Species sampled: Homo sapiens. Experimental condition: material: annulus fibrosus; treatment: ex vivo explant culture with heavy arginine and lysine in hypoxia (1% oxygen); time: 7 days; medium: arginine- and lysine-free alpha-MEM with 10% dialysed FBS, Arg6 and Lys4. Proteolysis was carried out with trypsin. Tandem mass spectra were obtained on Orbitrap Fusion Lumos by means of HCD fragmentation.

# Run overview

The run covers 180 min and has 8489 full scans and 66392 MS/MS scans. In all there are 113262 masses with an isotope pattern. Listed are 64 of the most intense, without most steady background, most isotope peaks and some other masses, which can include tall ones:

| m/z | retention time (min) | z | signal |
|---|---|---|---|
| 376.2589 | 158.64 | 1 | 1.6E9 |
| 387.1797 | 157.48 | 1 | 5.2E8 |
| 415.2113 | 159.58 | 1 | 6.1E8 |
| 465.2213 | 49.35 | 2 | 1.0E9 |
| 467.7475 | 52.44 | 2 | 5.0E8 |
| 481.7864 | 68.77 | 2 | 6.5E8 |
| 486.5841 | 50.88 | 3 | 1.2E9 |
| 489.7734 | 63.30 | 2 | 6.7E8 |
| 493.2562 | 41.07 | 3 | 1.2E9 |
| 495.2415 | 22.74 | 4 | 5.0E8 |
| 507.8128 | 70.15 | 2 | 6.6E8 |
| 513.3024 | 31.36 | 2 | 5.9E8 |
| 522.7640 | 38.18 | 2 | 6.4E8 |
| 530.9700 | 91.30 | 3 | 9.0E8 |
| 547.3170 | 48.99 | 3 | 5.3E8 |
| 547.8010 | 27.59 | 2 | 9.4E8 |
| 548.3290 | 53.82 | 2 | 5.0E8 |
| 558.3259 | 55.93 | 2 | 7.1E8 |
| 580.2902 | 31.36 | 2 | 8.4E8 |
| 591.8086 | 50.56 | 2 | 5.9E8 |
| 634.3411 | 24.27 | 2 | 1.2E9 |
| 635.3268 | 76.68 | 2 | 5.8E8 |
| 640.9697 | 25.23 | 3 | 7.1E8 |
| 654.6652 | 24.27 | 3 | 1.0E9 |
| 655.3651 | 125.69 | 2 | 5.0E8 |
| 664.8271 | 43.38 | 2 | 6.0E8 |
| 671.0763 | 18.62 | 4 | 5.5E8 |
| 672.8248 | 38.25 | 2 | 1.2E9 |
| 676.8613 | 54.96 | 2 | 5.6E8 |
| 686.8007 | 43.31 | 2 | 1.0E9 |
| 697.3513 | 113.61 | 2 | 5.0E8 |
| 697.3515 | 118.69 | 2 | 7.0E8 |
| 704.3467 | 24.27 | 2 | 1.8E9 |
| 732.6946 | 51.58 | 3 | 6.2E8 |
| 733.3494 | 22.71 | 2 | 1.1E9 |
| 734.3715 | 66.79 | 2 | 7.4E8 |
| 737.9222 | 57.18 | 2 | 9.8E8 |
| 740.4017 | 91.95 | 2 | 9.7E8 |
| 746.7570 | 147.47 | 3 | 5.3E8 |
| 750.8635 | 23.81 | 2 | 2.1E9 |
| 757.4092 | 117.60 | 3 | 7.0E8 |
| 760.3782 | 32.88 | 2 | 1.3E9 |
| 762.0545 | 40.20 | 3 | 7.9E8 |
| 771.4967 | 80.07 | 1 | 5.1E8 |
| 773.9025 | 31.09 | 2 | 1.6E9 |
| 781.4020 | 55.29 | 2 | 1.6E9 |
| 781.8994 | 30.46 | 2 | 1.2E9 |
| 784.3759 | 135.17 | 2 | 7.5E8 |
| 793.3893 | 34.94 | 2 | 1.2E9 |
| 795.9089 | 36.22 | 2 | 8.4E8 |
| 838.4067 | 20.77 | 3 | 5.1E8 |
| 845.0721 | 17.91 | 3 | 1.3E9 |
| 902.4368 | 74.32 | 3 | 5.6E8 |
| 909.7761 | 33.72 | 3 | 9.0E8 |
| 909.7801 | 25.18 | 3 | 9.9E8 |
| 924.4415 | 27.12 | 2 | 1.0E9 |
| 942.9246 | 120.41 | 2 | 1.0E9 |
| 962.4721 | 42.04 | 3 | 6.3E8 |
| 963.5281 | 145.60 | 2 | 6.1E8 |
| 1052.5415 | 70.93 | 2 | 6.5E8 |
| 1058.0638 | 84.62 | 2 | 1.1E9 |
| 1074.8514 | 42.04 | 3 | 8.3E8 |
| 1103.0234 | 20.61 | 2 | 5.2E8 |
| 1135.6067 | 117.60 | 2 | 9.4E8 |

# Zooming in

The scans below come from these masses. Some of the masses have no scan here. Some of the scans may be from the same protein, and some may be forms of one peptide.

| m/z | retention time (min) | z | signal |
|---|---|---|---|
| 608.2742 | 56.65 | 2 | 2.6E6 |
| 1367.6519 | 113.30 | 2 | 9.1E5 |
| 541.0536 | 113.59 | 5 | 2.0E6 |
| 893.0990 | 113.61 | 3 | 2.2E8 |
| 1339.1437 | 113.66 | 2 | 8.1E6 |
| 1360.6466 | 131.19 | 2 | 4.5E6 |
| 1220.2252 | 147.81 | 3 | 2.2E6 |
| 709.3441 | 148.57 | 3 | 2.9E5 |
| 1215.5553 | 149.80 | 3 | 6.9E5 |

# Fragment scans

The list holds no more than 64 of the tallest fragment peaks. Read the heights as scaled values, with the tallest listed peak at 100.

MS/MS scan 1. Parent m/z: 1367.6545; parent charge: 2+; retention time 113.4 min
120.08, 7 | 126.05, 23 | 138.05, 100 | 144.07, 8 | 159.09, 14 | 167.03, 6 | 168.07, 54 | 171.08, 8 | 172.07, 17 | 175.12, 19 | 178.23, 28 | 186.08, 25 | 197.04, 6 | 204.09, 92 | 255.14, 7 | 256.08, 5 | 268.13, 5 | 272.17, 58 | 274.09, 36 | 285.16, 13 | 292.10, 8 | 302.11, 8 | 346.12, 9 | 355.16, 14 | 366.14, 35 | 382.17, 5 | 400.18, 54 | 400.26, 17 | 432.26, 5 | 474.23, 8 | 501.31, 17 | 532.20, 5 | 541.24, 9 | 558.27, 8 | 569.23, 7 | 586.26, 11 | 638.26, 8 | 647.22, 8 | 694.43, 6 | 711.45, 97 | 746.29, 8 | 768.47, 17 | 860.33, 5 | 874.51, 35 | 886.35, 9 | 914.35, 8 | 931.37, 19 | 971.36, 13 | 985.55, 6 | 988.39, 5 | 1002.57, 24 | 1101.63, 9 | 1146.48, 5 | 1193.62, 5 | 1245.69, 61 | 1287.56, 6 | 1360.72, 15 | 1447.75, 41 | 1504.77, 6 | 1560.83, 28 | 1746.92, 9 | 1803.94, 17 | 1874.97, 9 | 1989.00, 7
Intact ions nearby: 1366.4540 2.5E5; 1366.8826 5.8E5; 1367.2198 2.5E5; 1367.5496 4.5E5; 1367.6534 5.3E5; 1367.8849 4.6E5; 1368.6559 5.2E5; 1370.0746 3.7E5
Peak identities: y1 +R = 175.12, y2 +P = 272.17, y3 +K = 400.26, y4 +T = 501.31, y6 +PI = 711.45, y7 +Y = 874.51, y8 +Q = 1002.57, y9 +V = 1101.63, y11 +GS = 1245.69, y12 +D = 1360.72, y13 +S = 1447.75, y14 +L = 1560.83, y15 +W = 1746.92, y16 +G = 1803.94, y17 +A = 1874.97, y18 +N = 1989.00, b2 +[+57.0215]-GG = 172.07, b3 +L = 285.16, b4 +D = 400.18, b5 +W = 586.26, b6 +C[+57.0215] = 746.29, b7 +N = 860.33, b8 +A = 931.37, b9 +G = 988.39, b11 +WL = 1287.56, y2-NH3 = 255.14, y6-NH3 = 694.43, y8-NH3 = 985.55, b4-H2O = 382.17, b8-NH3 = 914.35, b9-NH3 = 971.36, a5 = 558.27, int DW = 302.11, int C[+57.0215]NA = 346.12, int WC[+57.0215]NA = 532.20, Imm-W = 159.09
Sequence: [+57.0215]-GGLDWC[+57.0215]NAGWLSDGSVQYPITKPR (0.65); alternatively none of these (0.35)
Source protein: Hyaluronan and proteoglycan link protein 1 (HAPLN1, P10915), if the peptide is right

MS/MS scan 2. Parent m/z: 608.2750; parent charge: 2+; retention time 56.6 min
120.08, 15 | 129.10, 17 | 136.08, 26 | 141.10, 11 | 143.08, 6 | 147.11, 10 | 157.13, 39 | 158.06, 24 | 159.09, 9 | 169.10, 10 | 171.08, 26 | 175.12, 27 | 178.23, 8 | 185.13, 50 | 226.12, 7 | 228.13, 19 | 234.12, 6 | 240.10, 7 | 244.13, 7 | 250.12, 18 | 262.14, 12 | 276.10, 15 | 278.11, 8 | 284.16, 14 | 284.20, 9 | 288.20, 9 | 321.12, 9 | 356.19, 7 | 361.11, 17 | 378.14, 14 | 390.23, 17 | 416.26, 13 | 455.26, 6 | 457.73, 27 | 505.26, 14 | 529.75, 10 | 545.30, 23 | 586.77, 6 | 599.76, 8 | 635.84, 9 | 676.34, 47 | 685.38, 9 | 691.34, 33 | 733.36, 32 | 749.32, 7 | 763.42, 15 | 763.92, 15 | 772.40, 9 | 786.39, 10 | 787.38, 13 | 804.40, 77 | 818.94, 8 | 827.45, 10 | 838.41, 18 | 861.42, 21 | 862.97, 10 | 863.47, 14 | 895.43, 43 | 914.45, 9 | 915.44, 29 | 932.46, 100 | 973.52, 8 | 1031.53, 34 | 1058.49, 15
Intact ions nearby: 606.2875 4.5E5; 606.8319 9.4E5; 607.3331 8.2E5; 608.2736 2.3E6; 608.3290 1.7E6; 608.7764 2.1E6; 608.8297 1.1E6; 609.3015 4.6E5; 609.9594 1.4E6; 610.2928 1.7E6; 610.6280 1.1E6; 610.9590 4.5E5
Peak identities: y1 +K = 147.11, y2 +D = 262.14, y3 +K = 390.23, y4 +D = 505.26, y5 +W = 691.34, y6 +F = 838.41, y7 +G = 895.43, y8 +Y = 1058.49, y8++ = 529.75, b1 +[+43.0058]-N = 158.06, b2 +Y = 321.12, b3 +G = 378.14, y1-H2O = 129.10, y2-H2O = 244.13, b3-NH3 = 361.11, precursor-NH3++ = 599.76, Imm-F = 120.08, Imm-Y = 136.08, Imm-W = 159.09
Sequence: [+43.0058]-NYGFWDKDK (0.90)
Source protein: Hyaluronan and proteoglycan link protein 1 (HAPLN1, P10915)

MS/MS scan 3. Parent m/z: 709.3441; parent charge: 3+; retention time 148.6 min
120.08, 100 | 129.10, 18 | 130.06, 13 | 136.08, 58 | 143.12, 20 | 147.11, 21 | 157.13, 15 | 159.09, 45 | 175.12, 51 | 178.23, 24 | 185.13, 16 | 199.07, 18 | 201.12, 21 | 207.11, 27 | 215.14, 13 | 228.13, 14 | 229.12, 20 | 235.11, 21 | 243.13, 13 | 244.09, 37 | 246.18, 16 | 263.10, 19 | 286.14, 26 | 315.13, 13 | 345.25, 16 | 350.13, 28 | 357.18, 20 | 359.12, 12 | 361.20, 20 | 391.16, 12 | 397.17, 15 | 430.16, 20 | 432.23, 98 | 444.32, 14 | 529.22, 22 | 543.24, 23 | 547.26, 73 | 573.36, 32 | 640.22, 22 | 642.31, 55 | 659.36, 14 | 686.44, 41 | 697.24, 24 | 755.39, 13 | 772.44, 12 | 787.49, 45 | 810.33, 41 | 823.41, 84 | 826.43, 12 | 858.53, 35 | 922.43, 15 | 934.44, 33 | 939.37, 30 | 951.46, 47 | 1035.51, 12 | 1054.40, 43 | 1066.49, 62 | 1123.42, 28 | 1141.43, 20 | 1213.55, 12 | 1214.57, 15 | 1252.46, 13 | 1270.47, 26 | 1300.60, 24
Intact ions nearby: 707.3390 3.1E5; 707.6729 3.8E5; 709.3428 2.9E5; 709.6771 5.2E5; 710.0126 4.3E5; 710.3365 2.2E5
Peak identities: y1 +R = 175.12, y2 +W = 361.20, y3 +A = 432.23, y4 +D = 547.26, y6 +LY = 823.41, y7 +Q = 951.46, y8 +D = 1066.49, y9 +F = 1213.55, y10 +S = 1300.60, b2 +LD = 229.12, b3 +Q = 357.18, b5 +DA = 543.24, b6 +V = 642.31, b7 +I = 755.39, b8 +A = 826.43, y7-NH3 = 934.44, a2 = 201.12, int IA-CO = 157.13, int IA = 185.13, int SF-CO = 207.11, int SF = 235.11, int DQ = 244.09, int FD = 263.10, int DAV = 286.14, int QDA = 315.13, int SFD = 350.13, int DQD = 359.12, int FDQ = 391.16, int DQDA = 430.16, Imm-F = 120.08, Imm-Y = 136.08, Imm-W = 159.09, y9 isotope = 1214.57
Sequence: LDQDAVIASFDQLYDAWR (0.99)
Source protein: Hyaluronan and proteoglycan link protein 1 (HAPLN1, P10915)

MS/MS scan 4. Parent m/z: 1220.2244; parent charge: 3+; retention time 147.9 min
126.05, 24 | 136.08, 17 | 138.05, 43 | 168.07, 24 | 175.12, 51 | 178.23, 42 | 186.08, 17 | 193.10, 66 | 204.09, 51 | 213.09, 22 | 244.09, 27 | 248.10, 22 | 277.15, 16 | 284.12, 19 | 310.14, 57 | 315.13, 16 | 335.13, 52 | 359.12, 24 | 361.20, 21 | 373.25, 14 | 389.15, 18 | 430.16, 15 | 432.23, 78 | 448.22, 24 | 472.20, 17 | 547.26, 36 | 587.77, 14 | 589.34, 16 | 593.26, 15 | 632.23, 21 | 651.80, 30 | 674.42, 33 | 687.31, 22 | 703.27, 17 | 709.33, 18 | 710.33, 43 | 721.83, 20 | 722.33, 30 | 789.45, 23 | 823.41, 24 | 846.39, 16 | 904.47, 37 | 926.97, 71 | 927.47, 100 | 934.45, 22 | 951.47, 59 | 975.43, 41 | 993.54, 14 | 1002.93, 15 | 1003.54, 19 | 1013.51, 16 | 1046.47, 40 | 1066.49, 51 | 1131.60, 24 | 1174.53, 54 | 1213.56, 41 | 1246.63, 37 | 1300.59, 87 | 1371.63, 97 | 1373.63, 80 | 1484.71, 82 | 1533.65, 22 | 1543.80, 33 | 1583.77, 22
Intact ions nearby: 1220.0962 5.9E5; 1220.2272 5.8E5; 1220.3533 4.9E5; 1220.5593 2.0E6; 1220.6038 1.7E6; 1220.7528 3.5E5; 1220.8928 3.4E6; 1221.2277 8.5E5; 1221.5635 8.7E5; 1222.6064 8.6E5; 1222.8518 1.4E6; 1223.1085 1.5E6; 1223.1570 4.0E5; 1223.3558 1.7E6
Against scan 3, the neutral mass is about 1532.64 Da heavier. Shared peaks include that scan's y2, y3, y4, y6, y7, y8, y9 and y10.
Peak identities: y1 +R = 175.12, y2 +W = 361.20, y3 +A = 432.23, y4 +D = 547.26, y5 +Y = 710.33, y6 +L = 823.41, y7 +Q = 951.47, y8 +D = 1066.49, y9 +F = 1213.56, y10 +S = 1300.59, y11 +A = 1371.63, y12 +I = 1484.71, y13 +V = 1583.77, b2 +[+57.0215]-YN = 335.13, b3 +L = 448.22, b5 +NF = 709.33, b6 +H = 846.39, b7 +E = 975.43, b8 +A = 1046.47, b9 +Q = 1174.53, b9++ = 587.77, b10++ +Q = 651.80, b11 +A = 1373.63, b11++ = 687.31, b12 +C[+57.0215] = 1533.65, b16++ = 1002.93, y7-NH3 = 934.45, a1 = 193.10, int DQ = 244.09, int LY = 277.15, int QDA = 315.13, int DQD = 359.12, int C[+57.0215]LD = 389.15, int DQDA = 430.16, int LDQD = 472.20, Imm-Y = 136.08
Sequence: [+57.0215]-YNLNFHEAQQAC[+57.0215]LDQDAVIASFDQLYDAWR (0.70); alternatively none of these (0.30)
Source protein: Hyaluronan and proteoglycan link protein 1 (HAPLN1, P10915), if the peptide is right

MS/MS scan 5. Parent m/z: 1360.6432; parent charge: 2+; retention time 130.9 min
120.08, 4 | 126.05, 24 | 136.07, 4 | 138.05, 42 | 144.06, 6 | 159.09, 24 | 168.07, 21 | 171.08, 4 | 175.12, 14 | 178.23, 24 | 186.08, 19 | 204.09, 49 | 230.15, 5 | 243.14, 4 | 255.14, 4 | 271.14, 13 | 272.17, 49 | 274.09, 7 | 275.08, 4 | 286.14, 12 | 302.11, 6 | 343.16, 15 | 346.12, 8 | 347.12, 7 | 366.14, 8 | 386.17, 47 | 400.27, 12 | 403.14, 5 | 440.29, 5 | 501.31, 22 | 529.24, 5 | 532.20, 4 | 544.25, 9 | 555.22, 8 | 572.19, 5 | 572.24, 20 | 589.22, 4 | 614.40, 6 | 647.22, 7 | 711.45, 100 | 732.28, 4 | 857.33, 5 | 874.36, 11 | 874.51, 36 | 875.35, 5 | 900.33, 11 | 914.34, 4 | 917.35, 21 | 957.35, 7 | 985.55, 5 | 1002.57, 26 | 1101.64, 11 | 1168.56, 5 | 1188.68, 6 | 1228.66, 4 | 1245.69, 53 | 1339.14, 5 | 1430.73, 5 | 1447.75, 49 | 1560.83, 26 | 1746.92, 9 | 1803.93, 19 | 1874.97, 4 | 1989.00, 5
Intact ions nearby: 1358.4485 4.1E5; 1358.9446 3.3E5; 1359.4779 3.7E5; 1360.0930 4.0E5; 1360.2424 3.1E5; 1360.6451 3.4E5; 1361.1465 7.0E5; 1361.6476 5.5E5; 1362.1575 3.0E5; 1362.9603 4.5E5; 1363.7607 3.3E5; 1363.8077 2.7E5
Peak identities: y1 +R = 175.12, y2 +P = 272.17, y3 +K = 400.27, y4 +T = 501.31, y5 +I = 614.40, y6 +P = 711.45, y7 +Y = 874.51, y8 +Q = 1002.57, y9 +V = 1101.64, y10 +S = 1188.68, y11 +G = 1245.69, y13 +SD = 1447.75, y14 +L = 1560.83, y15 +W = 1746.92, y16 +G = 1803.93, y17 +A = 1874.97, y18 +N = 1989.00, b3 +[+43.0058]-GGL = 271.14, b4 +D = 386.17, b5 +W = 572.24, b6 +C[+57.0215] = 732.28, b8 +NA = 917.35, y2-NH3 = 255.14, y8-NH3 = 985.55, y11-NH3 = 1228.66, y13-NH3 = 1430.73, b8-NH3 = 900.33, b9-NH3 = 957.35, a3 = 243.14, a5 = 544.25, int TK = 230.15, int C[+57.0215]N = 275.08, int GLD = 286.14, int DW = 302.11, int C[+57.0215]NA = 346.12, int WC[+57.0215] = 347.12, int C[+57.0215]NAG = 403.14, int PITK = 440.29, int WC[+57.0215]NA = 532.20, Imm-Y = 136.07, Imm-W = 159.09
Sequence: [+43.0058]-GGLDWC[+57.0215]NAGWLSDGSVQYPITKPR (0.80); alternatively none of these (0.20)
Source protein: Hyaluronan and proteoglycan link protein 1 (HAPLN1, P10915), if the peptide is right

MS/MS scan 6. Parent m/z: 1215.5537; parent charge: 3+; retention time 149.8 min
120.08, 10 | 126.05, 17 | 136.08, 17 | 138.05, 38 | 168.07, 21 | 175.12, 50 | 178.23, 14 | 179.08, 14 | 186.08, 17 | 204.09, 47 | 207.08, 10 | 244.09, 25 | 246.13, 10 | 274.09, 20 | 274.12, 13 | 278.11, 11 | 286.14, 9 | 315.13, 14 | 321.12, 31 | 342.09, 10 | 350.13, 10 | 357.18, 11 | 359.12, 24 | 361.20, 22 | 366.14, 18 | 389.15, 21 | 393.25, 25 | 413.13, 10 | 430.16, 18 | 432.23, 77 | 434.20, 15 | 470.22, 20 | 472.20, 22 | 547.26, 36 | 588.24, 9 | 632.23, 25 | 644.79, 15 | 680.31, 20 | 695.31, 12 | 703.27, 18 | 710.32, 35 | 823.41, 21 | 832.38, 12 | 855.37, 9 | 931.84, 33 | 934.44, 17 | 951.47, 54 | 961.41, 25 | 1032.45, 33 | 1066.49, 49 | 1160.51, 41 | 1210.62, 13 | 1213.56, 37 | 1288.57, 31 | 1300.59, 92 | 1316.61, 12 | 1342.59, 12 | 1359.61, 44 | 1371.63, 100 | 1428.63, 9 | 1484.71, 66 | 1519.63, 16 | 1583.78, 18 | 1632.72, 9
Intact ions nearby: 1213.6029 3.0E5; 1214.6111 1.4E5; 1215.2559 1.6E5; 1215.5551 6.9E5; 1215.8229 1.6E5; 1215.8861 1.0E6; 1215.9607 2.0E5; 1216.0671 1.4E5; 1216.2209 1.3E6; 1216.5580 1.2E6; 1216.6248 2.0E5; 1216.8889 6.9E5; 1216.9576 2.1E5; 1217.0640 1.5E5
Compared with scan 3, the neutral mass is about 1518.63 Da heavier. The peaks in common include scan 3's y2, y3, y4, y6, y7, y8, y9 and y10.
Peak identities: y1 +R = 175.12, y2 +W = 361.20, y3 +A = 432.23, y4 +D = 547.26, y5 +Y = 710.32, y6 +L = 823.41, y7 +Q = 951.47, y8 +D = 1066.49, y9 +F = 1213.56, y10 +S = 1300.59, y11 +A = 1371.63, y12 +I = 1484.71, y13 +V = 1583.78, b1 +[+43.0058]-Y = 207.08, b2 +N = 321.12, b3 +L = 434.20, b5 +NF = 695.31, b6 +H = 832.38, b7 +E = 961.41, b8 +A = 1032.45, b9 +Q = 1160.51, b10 +Q = 1288.57, b10++ = 644.79, b11 +A = 1359.61, b11++ = 680.31, b12 +C[+57.0215] = 1519.63, b13 +L = 1632.72, y7-NH3 = 934.44, b7-H2O++ = 472.20, b11-NH3 = 1342.59, a1 = 179.08, int DQ = 244.09, int C[+57.0215]L-CO = 246.13, int C[+57.0215]L = 274.12, int DAV = 286.14, int QDA = 315.13, int SFD = 350.13, int LDQ = 357.18, int DQD = 359.12, int C[+57.0215]LD = 389.15, int DQDA = 430.16, Imm-F = 120.08, Imm-Y = 136.08
Sequence: [+43.0058]-YNLNFHEAQQAC[+57.0215]LDQDAVIASFDQLYDAWR (0.70); alternatively none of these (0.30)
Source protein: Hyaluronan and proteoglycan link protein 1 (HAPLN1, P10915), if the peptide is right

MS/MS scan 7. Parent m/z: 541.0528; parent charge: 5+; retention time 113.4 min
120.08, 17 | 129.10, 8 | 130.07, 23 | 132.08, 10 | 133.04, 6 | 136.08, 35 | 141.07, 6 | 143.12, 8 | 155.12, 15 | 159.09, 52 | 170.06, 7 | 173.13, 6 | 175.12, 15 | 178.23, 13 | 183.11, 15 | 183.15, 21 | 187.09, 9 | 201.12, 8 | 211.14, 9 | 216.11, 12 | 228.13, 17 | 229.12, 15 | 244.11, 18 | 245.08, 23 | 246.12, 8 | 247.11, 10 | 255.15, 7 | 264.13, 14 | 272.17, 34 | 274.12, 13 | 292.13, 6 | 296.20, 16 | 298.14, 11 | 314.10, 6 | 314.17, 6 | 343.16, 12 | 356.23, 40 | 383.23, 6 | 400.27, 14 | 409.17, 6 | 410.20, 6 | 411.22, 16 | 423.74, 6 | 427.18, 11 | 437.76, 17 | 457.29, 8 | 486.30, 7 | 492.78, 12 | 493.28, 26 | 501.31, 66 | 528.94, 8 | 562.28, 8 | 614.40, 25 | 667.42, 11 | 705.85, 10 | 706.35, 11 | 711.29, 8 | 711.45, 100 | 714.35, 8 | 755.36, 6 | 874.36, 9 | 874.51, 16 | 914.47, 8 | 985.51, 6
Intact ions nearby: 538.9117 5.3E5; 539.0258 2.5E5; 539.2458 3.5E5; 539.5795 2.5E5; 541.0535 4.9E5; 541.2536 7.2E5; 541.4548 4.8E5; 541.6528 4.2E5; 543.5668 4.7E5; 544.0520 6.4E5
Peak identities: y1 +R = 175.12, y2 +P = 272.17, y3 +K = 400.27, y4 +T = 501.31, y5 +I = 614.40, y6 +P = 711.45, y6++ = 356.23, y7 +Y = 874.51, y7++ = 437.76, y14+++ = 528.94, b3 +GGL = 228.13, b4 +D = 343.16, b8 = 874.36, y2-NH3 = 255.15, y8-H2O++ = 492.78, y8-NH3++ = 493.28, int LS-CO = 173.13, int LS-H2O = 183.11, int PI-CO = 183.15, int LS = 201.12, int PI = 211.14, int GW-CO = 216.11, int LD = 229.12, int GW = 244.11, int QY-CO = 264.13, int QY = 292.13, Imm-C(cam) = 133.04, Imm-Y = 136.08, Imm-W = 159.09
Sequence: GGLDWC[+57.0215]NAGWLSDGSVQYPITKPR with an aluminium ion in place of three protons (+23.958 Da); the site is not settled (0.40); alternatively none of these (0.60)
Source protein: Hyaluronan and proteoglycan link protein 1 (HAPLN1, P10915), if the peptide is right

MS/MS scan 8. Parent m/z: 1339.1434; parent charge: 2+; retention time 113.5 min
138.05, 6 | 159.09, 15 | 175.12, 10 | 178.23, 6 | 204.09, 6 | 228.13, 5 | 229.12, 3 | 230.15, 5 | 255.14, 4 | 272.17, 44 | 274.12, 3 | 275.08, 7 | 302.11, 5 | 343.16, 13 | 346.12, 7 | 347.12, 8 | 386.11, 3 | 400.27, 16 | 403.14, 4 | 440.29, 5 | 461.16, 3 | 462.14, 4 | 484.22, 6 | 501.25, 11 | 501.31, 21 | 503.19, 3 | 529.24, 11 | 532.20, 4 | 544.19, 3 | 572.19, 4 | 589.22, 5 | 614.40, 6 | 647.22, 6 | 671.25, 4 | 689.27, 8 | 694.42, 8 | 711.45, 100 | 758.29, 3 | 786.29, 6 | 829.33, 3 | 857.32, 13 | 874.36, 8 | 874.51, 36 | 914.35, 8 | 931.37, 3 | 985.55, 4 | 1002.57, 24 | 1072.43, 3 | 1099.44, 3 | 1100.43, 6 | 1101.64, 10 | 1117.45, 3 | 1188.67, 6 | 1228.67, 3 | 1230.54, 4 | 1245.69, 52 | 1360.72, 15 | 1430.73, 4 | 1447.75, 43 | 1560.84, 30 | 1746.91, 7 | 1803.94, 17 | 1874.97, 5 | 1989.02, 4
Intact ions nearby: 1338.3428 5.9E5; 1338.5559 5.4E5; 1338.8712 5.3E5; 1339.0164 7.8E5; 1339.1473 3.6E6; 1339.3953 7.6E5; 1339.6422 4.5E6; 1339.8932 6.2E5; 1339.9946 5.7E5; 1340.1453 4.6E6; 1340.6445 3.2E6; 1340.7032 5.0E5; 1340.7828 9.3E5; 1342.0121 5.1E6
Peak identities: y1 +R = 175.12, y2 +P = 272.17, y3 +K = 400.27, y4 +T = 501.31, y5 +I = 614.40, y6 +P = 711.45, y7 +Y = 874.51, y8 +Q = 1002.57, y9 +V = 1101.64, y10 +S = 1188.67, y11 +G = 1245.69, y12 +D = 1360.72, y13 +S = 1447.75, y14 +L = 1560.84, y15 +W = 1746.91, y16 +G = 1803.94, y17 +A = 1874.97, y18 +N = 1989.02, b3 +GGL = 228.13, b4 +D = 343.16, b5 +W = 529.24, b6 +C[+57.0215] = 689.27, b9 +NAG = 931.37, b10 +W = 1117.45, b11 +L = 1230.54, y2-NH3 = 255.14, y6-NH3 = 694.42, y8-NH3 = 985.55, y11-NH3 = 1228.67, y13-NH3 = 1430.73, b7-NH3 = 786.29, b8-NH3 = 857.32, b9-NH3 = 914.35, b10-H2O = 1099.44, b10-NH3 = 1100.43, a5 = 501.25, int LD = 229.12, int TK = 230.15, int DW-CO = 274.12, int C[+57.0215]N = 275.08, int DW = 302.11, int C[+57.0215]NA = 346.12, int WC[+57.0215] = 347.12, int C[+57.0215]NAG = 403.14, int PITK = 440.29, int WC[+57.0215]N = 461.16, int DWC[+57.0215] = 462.14, int WC[+57.0215]NA = 532.20, Imm-W = 159.09
Sequence: GGLDWC[+57.0215]NAGWLSDGSVQYPITKPR (0.99)
Source protein: Hyaluronan and proteoglycan link protein 1 (HAPLN1, P10915)

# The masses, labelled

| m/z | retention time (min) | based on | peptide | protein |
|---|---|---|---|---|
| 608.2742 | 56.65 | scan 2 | [+43.0058]-NYGFWDKDK | HAPLN1 |
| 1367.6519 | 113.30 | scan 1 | [+57.0215]-GGLDWC[+57.0215]NAGWLSDGSVQYPITKPR (uncertain) | HAPLN1, if the peptide is right |
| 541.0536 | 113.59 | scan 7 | GGLDWC[+57.0215]NAGWLSDGSVQYPITKPR plus an aluminium ion in place of three protons (+23.958 Da), site not determined (only a guess) | HAPLN1, if the peptide is right |
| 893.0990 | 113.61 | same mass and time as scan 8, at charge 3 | GGLDWC[+57.0215]NAGWLSDGSVQYPITKPR | HAPLN1 |
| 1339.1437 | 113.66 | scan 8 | GGLDWC[+57.0215]NAGWLSDGSVQYPITKPR | HAPLN1 |
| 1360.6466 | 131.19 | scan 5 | [+43.0058]-GGLDWC[+57.0215]NAGWLSDGSVQYPITKPR (uncertain) | HAPLN1, if the peptide is right |
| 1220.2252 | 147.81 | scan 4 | [+57.0215]-YNLNFHEAQQAC[+57.0215]LDQDAVIASFDQLYDAWR (uncertain) | HAPLN1, if the peptide is right |
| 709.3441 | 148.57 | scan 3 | LDQDAVIASFDQLYDAWR | HAPLN1 |
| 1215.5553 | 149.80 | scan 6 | [+43.0058]-YNLNFHEAQQAC[+57.0215]LDQDAVIASFDQLYDAWR (uncertain) | HAPLN1, if the peptide is right |

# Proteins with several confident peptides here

- Scans 2, 3 and 8: 3 peptides of Hyaluronan and proteoglycan link protein 1 (HAPLN1, P10915). These scans cover residues 182-223 and 237-245 of its 354 residues. Scans 1, 4, 5, 6 and 7 may belong here too.